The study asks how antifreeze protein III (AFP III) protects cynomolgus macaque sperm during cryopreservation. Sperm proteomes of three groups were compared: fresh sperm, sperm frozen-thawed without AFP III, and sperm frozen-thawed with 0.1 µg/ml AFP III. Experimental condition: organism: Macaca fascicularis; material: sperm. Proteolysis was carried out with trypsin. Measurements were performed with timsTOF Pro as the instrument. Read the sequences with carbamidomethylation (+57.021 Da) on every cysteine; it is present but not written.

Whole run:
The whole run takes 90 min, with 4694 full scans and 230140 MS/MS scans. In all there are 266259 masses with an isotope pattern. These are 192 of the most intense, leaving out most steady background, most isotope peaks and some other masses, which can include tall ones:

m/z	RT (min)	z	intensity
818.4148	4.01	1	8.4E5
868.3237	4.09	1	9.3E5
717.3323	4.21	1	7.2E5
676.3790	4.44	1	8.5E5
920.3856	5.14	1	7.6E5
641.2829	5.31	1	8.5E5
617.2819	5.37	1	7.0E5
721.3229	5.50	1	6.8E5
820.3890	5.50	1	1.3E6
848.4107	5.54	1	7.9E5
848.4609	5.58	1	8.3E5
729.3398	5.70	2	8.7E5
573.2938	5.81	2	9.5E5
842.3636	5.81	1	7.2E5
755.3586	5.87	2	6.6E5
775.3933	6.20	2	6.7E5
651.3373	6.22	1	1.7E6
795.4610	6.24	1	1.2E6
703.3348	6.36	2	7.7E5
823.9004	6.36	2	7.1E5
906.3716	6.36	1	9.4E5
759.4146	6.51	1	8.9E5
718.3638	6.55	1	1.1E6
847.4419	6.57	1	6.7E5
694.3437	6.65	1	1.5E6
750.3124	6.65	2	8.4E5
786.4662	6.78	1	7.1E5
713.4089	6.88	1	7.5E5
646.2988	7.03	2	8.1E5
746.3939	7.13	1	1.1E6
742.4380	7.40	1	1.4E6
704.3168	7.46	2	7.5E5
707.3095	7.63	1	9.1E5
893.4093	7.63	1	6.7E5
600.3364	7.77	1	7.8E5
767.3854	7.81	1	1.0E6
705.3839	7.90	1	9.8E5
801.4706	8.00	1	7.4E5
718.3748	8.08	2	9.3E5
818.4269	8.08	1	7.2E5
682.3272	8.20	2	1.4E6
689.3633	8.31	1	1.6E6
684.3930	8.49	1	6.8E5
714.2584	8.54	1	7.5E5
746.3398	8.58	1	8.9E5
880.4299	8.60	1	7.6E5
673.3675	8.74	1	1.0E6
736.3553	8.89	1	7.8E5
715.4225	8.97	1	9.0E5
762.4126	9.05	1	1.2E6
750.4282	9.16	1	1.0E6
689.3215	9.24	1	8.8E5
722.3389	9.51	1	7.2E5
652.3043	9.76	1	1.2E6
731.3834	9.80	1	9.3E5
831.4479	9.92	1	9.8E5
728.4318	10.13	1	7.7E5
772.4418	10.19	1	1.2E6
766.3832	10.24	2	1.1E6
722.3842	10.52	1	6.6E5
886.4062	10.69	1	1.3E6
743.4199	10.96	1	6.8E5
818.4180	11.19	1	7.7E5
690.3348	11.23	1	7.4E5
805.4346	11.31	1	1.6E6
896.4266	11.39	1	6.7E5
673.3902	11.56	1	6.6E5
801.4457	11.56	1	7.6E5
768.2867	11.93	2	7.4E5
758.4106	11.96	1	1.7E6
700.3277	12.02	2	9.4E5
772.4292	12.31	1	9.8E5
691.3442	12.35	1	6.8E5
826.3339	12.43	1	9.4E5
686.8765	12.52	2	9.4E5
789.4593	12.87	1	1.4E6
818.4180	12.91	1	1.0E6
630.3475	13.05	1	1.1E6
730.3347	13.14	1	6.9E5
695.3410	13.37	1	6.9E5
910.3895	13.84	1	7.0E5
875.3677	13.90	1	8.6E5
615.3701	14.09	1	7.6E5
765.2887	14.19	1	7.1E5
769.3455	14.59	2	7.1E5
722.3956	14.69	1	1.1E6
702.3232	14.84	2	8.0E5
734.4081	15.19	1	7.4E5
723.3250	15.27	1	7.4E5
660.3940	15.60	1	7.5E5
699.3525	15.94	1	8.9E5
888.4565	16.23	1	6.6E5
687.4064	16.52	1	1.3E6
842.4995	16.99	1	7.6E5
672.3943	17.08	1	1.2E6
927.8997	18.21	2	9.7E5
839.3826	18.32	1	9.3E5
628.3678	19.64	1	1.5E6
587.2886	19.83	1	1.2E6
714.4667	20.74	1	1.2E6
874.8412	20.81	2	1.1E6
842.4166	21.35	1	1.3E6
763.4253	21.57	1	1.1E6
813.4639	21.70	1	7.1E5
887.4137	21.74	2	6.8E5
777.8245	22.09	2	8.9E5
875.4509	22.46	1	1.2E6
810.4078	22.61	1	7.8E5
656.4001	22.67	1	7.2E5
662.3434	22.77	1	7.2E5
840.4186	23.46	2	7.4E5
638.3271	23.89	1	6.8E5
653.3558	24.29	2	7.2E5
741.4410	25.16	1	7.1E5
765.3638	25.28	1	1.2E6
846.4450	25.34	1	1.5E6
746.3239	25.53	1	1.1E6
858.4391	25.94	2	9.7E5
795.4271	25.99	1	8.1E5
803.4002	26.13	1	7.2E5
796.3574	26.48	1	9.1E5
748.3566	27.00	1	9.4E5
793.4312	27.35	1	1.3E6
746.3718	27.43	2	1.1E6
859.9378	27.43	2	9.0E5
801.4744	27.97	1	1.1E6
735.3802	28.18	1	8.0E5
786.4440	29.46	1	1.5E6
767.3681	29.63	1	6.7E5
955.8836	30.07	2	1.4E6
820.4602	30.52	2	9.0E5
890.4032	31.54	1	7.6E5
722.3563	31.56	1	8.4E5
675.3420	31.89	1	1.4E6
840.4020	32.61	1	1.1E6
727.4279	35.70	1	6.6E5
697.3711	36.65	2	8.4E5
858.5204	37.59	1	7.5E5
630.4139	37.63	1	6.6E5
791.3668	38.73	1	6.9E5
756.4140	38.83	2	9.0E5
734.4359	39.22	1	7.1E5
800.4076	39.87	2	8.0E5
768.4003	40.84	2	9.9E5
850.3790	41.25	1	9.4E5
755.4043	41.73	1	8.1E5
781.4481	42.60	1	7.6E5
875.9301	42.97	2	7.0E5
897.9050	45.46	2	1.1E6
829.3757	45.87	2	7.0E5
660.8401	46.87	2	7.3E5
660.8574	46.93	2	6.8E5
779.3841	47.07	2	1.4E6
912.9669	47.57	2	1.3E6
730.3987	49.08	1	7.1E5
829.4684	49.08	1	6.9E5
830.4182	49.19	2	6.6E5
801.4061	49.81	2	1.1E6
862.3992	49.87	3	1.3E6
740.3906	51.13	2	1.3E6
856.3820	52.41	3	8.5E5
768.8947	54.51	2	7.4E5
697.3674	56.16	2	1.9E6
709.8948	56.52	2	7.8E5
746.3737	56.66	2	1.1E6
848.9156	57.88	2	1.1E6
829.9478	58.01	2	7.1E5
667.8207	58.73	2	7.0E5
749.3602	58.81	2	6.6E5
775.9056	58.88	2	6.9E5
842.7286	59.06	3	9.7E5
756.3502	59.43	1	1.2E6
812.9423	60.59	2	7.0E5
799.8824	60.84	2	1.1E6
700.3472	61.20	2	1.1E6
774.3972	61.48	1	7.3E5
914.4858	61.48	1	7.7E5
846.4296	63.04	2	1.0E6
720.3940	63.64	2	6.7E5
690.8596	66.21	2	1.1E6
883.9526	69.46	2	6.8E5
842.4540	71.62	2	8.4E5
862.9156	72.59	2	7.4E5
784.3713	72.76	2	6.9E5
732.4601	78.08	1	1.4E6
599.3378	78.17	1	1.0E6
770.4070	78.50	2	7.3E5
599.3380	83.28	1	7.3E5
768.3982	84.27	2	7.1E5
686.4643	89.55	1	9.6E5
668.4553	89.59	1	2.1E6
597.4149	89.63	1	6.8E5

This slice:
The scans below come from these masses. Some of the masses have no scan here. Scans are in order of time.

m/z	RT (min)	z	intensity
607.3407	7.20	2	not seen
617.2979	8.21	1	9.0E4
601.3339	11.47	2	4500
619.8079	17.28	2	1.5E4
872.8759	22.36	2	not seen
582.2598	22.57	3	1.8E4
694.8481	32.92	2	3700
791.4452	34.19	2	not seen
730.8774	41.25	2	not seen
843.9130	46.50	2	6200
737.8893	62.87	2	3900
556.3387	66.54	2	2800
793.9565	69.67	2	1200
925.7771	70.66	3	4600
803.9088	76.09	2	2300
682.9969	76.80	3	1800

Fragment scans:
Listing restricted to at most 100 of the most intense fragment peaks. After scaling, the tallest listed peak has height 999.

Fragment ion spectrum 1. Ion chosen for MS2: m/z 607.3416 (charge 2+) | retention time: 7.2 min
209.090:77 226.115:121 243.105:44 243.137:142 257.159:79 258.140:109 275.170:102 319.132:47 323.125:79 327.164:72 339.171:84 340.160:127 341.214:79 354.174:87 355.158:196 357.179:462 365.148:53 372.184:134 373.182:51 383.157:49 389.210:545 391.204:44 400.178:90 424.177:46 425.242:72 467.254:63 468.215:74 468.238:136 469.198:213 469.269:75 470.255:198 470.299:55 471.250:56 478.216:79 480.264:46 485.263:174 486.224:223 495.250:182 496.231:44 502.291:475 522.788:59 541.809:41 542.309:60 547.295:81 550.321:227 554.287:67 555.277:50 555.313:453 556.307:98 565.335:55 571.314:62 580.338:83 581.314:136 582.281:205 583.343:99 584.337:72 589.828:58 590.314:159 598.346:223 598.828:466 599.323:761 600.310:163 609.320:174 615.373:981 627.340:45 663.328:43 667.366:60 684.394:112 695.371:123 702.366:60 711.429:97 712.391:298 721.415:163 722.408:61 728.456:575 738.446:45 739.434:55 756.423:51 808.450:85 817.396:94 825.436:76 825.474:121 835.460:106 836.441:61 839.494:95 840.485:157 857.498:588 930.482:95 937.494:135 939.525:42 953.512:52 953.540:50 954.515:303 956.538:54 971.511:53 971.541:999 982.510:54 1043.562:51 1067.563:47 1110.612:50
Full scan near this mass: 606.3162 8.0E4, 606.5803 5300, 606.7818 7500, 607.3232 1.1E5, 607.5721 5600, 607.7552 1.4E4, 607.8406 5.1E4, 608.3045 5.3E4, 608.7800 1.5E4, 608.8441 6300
Fragment annotation:
y2 275.170
y3 389.210
y4 502.291
y5 615.373
y6 728.456
y7 857.498
y8 971.541
y9²⁺ 550.321
b4 486.224
b6 712.391
b7 825.474
b9 1067.563
y2-H2O 257.159
y2-NH3 258.140
y3-NH3 372.184
y4-NH3 485.263
y6-NH3 711.429
y7-H2O 839.494
y8-NH3 954.515
y9-NH3²⁺ 541.809
b2-NH3 226.115
b3-H2O 339.171
b3-NH3 340.160
b4-H2O 468.215
b4-NH3 469.198
b5-NH3 582.281
b6-NH3 695.371
b7-NH3 808.450
a6 684.394
precursor-NH3²⁺ 598.828
int(NQ) 243.105
int(LLN) 341.214
int(LLNQ) 469.269
int(NEIL) 470.255
Peptide matches:
* NKNEILLNQK [99%]
Another precursor seems to contribute: AVLIDKDQSPK/2 at m/z 607.34, with y6 702.366, y7 817.396, y8 930.482, y9 1043.562

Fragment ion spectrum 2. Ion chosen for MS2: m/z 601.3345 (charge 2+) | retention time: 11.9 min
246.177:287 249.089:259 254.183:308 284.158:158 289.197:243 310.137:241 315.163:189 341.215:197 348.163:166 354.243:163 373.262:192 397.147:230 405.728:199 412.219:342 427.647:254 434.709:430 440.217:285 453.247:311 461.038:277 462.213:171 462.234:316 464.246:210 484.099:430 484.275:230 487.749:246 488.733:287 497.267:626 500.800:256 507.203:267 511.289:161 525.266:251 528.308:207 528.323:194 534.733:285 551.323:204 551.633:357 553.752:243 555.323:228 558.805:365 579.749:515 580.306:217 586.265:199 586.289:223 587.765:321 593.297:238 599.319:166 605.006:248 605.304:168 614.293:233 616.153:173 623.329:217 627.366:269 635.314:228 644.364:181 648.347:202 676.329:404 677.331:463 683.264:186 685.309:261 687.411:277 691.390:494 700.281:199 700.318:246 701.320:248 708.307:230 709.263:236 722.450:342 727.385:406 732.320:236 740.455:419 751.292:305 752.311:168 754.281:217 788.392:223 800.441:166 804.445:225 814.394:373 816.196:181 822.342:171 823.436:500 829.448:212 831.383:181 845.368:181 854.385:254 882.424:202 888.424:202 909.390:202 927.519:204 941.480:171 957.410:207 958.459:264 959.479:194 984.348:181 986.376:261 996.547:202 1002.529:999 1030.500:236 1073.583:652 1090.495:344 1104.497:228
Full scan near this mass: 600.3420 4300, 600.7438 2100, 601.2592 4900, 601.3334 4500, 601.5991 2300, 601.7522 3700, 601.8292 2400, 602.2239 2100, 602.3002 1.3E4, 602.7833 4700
Fragment annotation: none made
Peptide matches: unidentified

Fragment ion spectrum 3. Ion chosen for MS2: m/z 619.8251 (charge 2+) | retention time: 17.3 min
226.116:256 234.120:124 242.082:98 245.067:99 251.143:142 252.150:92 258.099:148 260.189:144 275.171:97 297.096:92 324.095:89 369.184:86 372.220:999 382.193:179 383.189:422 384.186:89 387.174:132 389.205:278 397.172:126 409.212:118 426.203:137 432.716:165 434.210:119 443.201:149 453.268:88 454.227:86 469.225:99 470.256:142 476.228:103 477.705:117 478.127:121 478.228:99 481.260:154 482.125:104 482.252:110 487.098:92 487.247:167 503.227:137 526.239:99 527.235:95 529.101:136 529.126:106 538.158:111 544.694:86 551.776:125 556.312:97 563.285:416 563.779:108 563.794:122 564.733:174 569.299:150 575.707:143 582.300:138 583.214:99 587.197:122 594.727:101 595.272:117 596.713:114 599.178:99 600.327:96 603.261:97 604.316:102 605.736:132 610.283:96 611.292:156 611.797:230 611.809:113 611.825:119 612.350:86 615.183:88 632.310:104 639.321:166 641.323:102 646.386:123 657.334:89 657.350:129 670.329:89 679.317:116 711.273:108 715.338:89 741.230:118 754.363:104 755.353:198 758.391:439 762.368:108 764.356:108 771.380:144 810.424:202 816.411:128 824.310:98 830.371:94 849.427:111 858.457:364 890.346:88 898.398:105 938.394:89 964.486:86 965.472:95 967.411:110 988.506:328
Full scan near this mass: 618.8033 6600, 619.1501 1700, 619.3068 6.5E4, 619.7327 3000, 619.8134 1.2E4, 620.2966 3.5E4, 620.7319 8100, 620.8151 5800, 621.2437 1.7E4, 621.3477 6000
Fragment annotation:
y2 275.171
y3 372.220
y4 487.247
y5 600.327
y6 657.350
y7 758.391
y9 988.506
y10²⁺ 563.285
b3 382.193
b4 481.260
b5 582.300
b6 639.321
b9 964.486
b8-H2O 849.427
int(GLDP) 383.189
int(LDPQ) 454.227
Peptide matches:
* IHMVTGLDPQK [99%]

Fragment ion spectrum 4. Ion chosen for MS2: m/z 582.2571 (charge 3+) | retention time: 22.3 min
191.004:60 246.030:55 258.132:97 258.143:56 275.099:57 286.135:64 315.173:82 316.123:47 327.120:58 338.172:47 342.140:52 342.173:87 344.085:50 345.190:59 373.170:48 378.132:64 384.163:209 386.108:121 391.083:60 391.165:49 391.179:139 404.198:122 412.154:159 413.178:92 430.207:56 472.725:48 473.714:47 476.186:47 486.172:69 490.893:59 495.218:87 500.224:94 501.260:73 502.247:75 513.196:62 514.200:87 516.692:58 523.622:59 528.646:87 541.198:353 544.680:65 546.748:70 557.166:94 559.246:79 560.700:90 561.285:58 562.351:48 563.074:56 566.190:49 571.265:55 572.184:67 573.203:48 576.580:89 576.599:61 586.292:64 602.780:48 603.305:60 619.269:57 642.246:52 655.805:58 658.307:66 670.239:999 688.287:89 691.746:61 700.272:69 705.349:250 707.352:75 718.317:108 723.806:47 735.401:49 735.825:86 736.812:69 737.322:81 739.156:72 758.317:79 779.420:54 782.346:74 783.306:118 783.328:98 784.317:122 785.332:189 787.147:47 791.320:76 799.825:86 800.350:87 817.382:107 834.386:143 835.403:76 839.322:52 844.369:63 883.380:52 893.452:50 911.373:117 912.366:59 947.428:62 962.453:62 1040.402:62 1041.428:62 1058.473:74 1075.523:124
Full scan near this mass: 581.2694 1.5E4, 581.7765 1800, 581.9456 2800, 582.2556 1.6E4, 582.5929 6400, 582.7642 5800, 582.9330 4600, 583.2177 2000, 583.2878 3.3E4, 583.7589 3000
Fragment annotation:
y3 391.179
y5 705.349
y6 834.386
y7 962.453
y8 1075.523
y9²⁺ 602.780
y11²⁺ 735.825
y11³⁺ 490.893
y12²⁺ 817.382
b2 275.099
b3 412.154
b4 541.198
b5 670.239
b6 783.328
b7 911.373
b8 1040.402
b12²⁺ 799.825
y2-H2O 258.143
y3-H2O 373.170
y4-H2O 501.260
y4-NH3 502.247
y7-H2O²⁺ 472.725
y10-H2O²⁺ 658.307
b5-NH3²⁺ 327.120
b12-NH3²⁺ 791.320
a3 384.163
a5 642.246
a7 883.380
precursor-NH3³⁺ 576.580
int(EWKD) 559.246
Peptide matches:
* [Gln->pyro-Glu]-QYHEELQEWKDEK [99%]

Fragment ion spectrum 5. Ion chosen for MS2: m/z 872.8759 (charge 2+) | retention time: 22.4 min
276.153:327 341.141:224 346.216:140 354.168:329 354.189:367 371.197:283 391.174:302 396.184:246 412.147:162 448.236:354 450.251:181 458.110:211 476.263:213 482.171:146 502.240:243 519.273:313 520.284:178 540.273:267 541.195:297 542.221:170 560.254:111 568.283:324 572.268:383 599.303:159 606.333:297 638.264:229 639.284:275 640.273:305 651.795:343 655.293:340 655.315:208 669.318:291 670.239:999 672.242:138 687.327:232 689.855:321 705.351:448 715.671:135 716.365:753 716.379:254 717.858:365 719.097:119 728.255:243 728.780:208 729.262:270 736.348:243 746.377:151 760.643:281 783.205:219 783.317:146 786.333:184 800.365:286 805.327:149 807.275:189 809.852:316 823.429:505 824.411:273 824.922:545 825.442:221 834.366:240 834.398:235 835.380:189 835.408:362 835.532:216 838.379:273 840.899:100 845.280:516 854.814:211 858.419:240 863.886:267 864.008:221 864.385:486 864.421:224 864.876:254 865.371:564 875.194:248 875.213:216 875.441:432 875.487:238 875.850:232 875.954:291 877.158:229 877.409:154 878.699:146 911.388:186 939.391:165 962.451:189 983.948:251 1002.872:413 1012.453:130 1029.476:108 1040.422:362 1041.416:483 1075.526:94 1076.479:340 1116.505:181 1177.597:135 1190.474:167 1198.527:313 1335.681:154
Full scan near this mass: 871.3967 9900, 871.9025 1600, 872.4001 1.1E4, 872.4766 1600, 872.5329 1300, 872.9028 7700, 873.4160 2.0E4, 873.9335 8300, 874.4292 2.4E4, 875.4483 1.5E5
Same neutral mass as scan 4, in a different charge state and at about the same time. Shared peaks include scan 4's b6, b7, b8, y3, y5, y6, y7 and y8.
Fragment annotation:
y2 276.153
y3 391.174
y4 519.273
y5 705.351
y6 834.398
y7 962.451
y8 1075.526
b4 541.195
b5 670.239
b6 783.317
b7 911.388
b8 1040.422
y4-NH3 502.240
y5-H2O 687.327
precursor-H2O²⁺ 863.886
precursor-NH3²⁺ 864.385
Peptide matches:
* [Gln->pyro-Glu]-QYHEELQEWKDEK [90%]

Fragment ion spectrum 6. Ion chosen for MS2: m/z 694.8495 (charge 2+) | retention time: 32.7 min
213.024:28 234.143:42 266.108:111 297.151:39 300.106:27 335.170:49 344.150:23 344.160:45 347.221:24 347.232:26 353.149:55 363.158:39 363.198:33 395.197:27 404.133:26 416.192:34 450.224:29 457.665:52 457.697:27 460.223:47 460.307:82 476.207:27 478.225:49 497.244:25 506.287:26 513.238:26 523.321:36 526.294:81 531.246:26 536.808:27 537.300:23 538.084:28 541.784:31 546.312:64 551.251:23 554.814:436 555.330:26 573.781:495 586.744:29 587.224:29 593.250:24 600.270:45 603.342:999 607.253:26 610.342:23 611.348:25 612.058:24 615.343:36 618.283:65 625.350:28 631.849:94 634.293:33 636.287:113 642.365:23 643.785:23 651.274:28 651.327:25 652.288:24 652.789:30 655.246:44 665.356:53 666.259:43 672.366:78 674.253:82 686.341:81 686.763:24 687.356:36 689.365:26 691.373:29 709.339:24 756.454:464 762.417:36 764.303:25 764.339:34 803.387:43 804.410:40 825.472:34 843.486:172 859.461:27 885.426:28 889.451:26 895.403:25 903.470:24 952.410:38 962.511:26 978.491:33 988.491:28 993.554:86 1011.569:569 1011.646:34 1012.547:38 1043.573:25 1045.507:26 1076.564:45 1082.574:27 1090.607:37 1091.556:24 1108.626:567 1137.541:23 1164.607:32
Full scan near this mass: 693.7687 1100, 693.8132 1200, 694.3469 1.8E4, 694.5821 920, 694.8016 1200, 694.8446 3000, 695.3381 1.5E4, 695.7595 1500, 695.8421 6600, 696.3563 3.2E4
Fragment annotation: none made
Peptide matches: no peptide assigned

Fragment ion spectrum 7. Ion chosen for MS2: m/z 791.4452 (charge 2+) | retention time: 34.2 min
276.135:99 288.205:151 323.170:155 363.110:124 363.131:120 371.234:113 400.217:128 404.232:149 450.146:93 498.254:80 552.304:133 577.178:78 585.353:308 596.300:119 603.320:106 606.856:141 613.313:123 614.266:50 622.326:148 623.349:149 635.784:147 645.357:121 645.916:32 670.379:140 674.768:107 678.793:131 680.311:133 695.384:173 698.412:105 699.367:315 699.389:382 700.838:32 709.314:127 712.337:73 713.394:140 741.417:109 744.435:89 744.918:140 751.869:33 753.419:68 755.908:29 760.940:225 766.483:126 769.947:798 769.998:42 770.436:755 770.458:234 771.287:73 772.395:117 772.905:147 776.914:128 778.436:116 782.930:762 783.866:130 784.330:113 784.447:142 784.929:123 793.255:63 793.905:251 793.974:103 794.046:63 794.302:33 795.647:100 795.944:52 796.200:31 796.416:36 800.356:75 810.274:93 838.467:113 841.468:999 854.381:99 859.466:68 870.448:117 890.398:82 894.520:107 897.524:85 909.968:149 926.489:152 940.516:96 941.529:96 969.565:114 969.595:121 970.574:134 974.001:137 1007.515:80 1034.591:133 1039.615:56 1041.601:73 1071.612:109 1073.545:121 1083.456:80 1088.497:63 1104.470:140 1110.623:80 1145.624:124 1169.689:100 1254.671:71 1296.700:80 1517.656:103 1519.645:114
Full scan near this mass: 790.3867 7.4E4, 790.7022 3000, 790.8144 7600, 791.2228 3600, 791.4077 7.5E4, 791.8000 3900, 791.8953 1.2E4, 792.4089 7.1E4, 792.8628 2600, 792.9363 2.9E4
Fragment annotation:
y2 288.205
y5 645.357
y6 744.435
y7 841.468
y8 969.565
y12²⁺ 699.389
b7 741.417
b8 838.467
b6-NH3 596.300
b13-H2O²⁺ 695.384
precursor-NH3²⁺ 782.930
y8 iso1 970.574
Peptide matches:
* ALGEK[Carbamyl]AKPVLEDLR [35%]

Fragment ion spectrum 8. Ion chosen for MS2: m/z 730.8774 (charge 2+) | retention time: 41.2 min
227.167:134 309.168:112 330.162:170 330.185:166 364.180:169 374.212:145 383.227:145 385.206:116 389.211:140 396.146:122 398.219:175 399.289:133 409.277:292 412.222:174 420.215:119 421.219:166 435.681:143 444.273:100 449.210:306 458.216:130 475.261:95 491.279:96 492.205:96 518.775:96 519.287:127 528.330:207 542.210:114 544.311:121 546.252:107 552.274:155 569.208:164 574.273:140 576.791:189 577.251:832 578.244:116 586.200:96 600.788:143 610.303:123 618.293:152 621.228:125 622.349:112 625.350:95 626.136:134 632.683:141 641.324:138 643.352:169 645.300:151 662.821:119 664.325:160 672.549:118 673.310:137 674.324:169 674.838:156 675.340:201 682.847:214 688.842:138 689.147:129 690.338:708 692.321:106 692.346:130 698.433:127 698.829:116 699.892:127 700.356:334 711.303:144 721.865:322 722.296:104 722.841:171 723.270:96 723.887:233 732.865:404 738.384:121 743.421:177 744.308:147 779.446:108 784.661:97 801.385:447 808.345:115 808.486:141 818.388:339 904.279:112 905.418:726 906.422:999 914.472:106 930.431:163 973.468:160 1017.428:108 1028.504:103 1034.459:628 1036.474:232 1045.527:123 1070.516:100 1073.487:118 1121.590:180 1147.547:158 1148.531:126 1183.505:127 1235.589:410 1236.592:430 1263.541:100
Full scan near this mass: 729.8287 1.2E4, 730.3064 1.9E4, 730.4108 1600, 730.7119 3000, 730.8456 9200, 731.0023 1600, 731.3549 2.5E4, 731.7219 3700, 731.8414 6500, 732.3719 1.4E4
Fragment annotation:
y5 577.251
y6 690.338
y7 818.388
y8 905.418
y9 1034.459
y10 1147.547
y10²⁺ 574.273
y12²⁺ 674.324
b6 643.352
y6-NH3 673.310
y9-NH3 1017.428
b4-H2O 409.277
b6-H2O 625.350
precursor-H2O²⁺ 721.865
int(SLE) 330.162
int(LESQ) 458.216
Peptide matches:
* ILSLESQLEDSAR [99%]

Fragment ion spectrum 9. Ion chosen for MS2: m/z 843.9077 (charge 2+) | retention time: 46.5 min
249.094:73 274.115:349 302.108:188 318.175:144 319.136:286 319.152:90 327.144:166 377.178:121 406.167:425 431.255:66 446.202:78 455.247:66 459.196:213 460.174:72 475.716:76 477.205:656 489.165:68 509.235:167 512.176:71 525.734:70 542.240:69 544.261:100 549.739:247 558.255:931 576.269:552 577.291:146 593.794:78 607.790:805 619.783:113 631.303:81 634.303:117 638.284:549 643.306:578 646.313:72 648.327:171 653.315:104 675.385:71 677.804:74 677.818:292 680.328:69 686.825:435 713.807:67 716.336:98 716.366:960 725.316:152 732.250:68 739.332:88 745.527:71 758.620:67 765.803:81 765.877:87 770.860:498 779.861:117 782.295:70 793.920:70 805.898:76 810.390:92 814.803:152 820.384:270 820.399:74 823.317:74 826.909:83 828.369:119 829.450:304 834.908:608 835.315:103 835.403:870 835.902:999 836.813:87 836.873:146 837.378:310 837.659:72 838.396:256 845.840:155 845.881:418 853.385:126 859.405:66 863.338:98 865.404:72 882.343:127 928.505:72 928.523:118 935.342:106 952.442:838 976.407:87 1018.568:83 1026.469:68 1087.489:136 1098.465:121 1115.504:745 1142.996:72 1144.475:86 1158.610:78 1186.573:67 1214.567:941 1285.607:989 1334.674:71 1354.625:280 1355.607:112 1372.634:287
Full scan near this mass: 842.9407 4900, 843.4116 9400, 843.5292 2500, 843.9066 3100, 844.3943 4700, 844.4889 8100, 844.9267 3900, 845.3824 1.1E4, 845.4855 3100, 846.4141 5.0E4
Fragment annotation:
y3 318.175
y4 431.255
y6 675.385
y9 1018.568
y12 1334.674
b14²⁺ 770.860
b2-NH3 249.094
b7-H2O 782.295
b8-NH3 882.343
b11-H2O²⁺ 619.783
precursor-H2O²⁺ 834.908
precursor-NH3²⁺ 835.403
precursor-NH3²⁺ iso1 835.902
Peptide matches:
* QHSN[Deamidated]SNMVIMLIGNK [25%]
* QHSNSN[Deamidated]MVIMLIGNK [15%]

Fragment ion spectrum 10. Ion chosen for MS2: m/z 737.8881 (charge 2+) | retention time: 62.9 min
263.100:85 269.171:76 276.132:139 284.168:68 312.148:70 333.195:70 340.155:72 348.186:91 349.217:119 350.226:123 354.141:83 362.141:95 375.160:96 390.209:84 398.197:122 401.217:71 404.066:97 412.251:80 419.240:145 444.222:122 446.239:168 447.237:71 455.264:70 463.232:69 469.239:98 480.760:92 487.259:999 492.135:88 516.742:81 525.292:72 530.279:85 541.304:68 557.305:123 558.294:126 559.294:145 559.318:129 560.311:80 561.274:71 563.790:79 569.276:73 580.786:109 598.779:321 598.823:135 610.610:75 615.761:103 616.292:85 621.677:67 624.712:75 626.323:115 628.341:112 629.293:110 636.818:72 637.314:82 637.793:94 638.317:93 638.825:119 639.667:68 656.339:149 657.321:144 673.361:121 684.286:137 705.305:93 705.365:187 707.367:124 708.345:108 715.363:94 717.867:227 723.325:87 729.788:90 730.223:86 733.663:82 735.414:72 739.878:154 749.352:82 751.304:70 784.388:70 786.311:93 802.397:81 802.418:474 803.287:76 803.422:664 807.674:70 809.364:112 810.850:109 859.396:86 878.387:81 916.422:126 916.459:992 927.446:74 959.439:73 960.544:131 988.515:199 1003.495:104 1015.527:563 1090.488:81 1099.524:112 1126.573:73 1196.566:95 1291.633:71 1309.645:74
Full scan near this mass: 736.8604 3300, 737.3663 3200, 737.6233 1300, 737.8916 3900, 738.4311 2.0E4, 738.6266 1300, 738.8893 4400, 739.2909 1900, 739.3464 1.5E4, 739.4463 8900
Fragment annotation:
y3 390.209
y4 487.259
y5 558.294
y6 705.365
y7 802.418
y8 916.459
y9 1015.527
b5 559.318
b6 673.361
b9 988.515
y11-NH3²⁺ 637.314
b5-H2O 541.304
b6-NH3 656.339
int(AFQV) 446.239
Peptide matches:
* IAFQVNPFAPGWK [99%]

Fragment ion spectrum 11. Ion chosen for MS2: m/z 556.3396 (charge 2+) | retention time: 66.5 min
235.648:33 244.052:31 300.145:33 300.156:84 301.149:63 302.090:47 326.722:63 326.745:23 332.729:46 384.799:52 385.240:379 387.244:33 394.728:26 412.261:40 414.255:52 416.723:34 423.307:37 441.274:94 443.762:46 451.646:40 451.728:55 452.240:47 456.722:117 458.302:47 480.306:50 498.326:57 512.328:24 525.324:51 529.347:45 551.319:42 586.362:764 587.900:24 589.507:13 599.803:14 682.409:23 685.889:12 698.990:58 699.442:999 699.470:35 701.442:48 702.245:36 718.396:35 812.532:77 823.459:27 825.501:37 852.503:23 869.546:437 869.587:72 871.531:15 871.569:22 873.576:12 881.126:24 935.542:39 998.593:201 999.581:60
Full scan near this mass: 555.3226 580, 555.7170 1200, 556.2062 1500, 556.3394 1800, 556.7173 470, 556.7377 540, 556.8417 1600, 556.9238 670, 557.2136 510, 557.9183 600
Fragment annotation:
y4 458.302
y5 529.347
y6 586.362
y7 699.442
y8 812.532
y9 869.546
y10 998.593
b3 300.156
y4-NH3 441.274
y5-NH3 512.328
y7-NH3 682.409
Peptide matches:
* LEGILGALGLR [99%]

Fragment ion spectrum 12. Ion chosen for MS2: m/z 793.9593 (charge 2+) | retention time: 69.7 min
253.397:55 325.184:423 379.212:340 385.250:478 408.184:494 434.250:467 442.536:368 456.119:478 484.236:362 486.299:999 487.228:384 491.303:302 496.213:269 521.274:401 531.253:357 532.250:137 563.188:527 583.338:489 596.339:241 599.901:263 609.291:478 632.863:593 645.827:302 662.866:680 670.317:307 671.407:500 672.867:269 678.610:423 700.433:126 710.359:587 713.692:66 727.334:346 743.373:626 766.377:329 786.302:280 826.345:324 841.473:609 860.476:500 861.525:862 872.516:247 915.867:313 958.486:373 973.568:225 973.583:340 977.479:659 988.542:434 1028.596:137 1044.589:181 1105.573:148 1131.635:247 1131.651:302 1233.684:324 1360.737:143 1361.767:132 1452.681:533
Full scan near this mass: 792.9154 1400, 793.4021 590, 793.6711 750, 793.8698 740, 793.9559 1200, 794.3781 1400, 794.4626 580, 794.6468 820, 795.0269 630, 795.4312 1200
Fragment annotation:
y3 385.250
y4 486.299
y8 973.583
y10 1131.651
y12 1360.737
b8 841.473
b9 988.542
b6-H2O 596.339
Peptide matches:
* LIQTSALNFLTPLR [99%]

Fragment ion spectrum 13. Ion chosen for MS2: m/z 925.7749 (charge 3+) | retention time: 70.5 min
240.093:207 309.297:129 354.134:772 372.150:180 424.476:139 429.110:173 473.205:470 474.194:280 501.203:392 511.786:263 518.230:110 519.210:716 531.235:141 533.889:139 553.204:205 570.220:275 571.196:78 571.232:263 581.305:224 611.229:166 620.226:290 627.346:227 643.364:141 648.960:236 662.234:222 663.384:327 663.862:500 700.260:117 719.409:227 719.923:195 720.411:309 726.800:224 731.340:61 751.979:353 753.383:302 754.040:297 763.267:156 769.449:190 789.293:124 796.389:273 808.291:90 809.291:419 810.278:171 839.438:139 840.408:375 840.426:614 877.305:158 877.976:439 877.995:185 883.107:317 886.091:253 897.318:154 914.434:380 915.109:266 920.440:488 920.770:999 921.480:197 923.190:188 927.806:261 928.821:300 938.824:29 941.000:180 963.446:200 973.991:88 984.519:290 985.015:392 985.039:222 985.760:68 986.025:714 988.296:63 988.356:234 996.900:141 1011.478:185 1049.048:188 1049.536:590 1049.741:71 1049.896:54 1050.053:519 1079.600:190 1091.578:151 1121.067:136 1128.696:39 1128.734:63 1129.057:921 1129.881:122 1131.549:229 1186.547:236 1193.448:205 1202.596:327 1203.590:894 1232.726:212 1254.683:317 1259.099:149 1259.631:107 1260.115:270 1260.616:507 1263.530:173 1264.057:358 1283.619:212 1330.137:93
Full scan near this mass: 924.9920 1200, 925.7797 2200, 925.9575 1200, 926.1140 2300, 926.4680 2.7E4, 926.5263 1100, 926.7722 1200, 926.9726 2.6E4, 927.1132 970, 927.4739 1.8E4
Fragment annotation:
y10²⁺ 627.346
y12²⁺ 719.409
y16²⁺ 941.000
y17²⁺ 984.519
y18²⁺ 1049.048
y19²⁺ 1129.057
y20²⁺ 1202.596
y21²⁺ 1259.631
b3 372.150
b4 519.210
b6 808.291
b2-H2O 240.093
b3-H2O 354.134
b4-H2O 501.203
b5-NH3 662.234
b7-H2O 877.305
y17²⁺ iso1 985.015
Peptide matches:
* EQNFCESQESVIALCTHLQQLIK [90%]

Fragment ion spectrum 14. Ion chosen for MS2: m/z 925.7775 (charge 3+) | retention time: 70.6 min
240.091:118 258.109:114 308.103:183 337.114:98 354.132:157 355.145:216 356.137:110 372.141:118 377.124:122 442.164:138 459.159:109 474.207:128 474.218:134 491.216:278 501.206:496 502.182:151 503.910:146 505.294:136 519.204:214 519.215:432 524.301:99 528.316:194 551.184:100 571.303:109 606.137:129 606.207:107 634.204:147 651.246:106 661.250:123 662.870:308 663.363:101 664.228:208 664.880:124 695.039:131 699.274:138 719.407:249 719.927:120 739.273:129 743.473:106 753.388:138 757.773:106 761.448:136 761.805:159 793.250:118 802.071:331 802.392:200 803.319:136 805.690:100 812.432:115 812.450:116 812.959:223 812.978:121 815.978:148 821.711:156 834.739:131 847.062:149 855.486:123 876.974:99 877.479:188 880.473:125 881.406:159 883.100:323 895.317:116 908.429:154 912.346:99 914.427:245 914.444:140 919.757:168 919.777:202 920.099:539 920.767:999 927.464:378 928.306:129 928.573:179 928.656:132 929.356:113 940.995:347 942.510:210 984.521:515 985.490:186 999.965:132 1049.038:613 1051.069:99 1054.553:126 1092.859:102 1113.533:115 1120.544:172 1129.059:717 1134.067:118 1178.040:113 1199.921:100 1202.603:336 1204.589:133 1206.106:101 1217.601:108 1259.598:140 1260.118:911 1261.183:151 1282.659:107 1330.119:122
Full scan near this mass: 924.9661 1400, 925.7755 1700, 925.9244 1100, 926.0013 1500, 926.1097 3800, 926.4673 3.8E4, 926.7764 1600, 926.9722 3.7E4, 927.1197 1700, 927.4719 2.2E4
Same precursor as scan 13 and at about the same time. The peaks in common include that scan's b3, b4, y12²⁺, y16²⁺, y17²⁺, y18²⁺, y19²⁺ and y20²⁺.
Fragment annotation:
y11²⁺ 662.870
y12²⁺ 719.407
y14²⁺ 812.450
y15²⁺ 876.974
y16²⁺ 940.995
y17²⁺ 984.521
y18²⁺ 1049.038
y19²⁺ 1129.059
y20²⁺ 1202.603
y21²⁺ 1259.598
b2 258.109
b3 372.141
b4 519.215
b7 895.317
y19-NH3²⁺ 1120.544
b3-H2O 354.132
b4-H2O 501.206
b4-NH3 502.182
b5-H2O 661.250
precursor-H2O³⁺ 919.777
precursor-NH3³⁺ 920.099
int(NFCE) 551.184
y14²⁺ iso1 812.959
y15²⁺ iso1 877.479
Peptide matches:
* EQNFCESQESVIALCTHLQQLIK [90%]

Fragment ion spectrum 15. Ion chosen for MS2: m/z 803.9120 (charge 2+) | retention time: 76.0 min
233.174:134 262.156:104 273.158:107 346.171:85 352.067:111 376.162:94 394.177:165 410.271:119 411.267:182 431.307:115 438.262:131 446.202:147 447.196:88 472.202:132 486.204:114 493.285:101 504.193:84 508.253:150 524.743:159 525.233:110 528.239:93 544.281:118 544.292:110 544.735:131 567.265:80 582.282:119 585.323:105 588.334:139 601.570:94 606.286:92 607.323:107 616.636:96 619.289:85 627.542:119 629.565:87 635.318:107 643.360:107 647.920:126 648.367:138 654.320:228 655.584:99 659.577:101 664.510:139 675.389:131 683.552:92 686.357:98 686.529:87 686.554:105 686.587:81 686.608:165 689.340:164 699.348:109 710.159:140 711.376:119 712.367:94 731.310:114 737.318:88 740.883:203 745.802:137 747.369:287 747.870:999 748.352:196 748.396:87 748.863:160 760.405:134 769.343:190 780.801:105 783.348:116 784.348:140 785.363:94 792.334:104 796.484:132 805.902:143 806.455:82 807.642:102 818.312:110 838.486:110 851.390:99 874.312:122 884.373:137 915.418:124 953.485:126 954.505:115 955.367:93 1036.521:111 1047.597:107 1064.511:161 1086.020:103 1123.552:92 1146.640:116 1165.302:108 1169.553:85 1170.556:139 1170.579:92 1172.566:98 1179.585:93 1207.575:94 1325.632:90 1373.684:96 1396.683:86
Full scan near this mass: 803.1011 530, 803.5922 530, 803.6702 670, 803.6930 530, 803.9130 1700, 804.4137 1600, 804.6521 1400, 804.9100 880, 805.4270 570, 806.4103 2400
Fragment annotation:
y3 394.177
y5 654.320
y9 1169.553
y11 1325.632
y12 1396.683
y13²⁺ 747.369
b5 438.262
b7 711.376
b12 1373.684
y3-H2O 376.162
y8-H2O 1064.511
b8-H2O 806.455
a5 410.271
Peptide matches:
* LPAGVSWLEFICSK [90%]

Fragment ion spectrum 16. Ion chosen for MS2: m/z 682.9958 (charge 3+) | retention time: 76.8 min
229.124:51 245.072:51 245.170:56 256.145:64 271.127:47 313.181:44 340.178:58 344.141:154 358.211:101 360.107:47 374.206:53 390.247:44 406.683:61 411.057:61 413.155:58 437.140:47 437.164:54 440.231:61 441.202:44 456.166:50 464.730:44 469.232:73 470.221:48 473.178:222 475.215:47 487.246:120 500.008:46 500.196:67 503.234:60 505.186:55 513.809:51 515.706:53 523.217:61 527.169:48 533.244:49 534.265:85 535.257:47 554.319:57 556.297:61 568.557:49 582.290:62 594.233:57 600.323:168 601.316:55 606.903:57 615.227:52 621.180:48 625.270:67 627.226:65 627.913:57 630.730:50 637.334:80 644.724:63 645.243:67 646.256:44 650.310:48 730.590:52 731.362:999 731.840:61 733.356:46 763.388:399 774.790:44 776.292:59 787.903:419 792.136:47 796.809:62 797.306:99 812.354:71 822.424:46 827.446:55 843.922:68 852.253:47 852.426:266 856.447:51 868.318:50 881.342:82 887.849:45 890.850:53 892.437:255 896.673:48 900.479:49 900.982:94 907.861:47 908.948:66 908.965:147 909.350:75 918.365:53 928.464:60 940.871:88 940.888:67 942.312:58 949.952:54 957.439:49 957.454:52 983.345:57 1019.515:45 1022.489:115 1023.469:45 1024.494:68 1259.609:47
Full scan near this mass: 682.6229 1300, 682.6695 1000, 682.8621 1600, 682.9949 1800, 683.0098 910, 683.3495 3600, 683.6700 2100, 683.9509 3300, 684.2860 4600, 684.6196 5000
Fragment annotation:
y4 534.265
y6 812.354
y6²⁺ 406.683
y8 1022.489
y11²⁺ 731.362
y12²⁺ 787.903
y13²⁺ 852.426
y14²⁺ 908.965
b3 344.141
b4 473.178
y8-NH3²⁺ 503.234
int(PLY) 374.206
int(LYDM) 523.217
Peptide matches:
* DDLELPWRPLYDMVER [90%]

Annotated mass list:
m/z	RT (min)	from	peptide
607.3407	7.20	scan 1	NKNEILLNQK
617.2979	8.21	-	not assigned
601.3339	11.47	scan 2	not assigned
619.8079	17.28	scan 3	IHMVTGLDPQK
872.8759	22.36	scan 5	[Gln->pyro-Glu]-QYHEELQEWKDEK
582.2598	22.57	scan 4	[Gln->pyro-Glu]-QYHEELQEWKDEK
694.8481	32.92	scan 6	not assigned
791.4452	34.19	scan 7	ALGEK[Carbamyl]AKPVLEDLR (only a guess)
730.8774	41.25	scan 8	ILSLESQLEDSAR
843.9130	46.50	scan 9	QHSN[Deamidated]SNMVIMLIGNK (only a guess)
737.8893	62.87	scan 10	IAFQVNPFAPGWK
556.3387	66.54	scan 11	LEGILGALGLR
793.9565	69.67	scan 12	LIQTSALNFLTPLR
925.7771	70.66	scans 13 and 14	EQNFCESQESVIALCTHLQQLIK
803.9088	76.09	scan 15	LPAGVSWLEFICSK
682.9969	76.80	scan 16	DDLELPWRPLYDMVER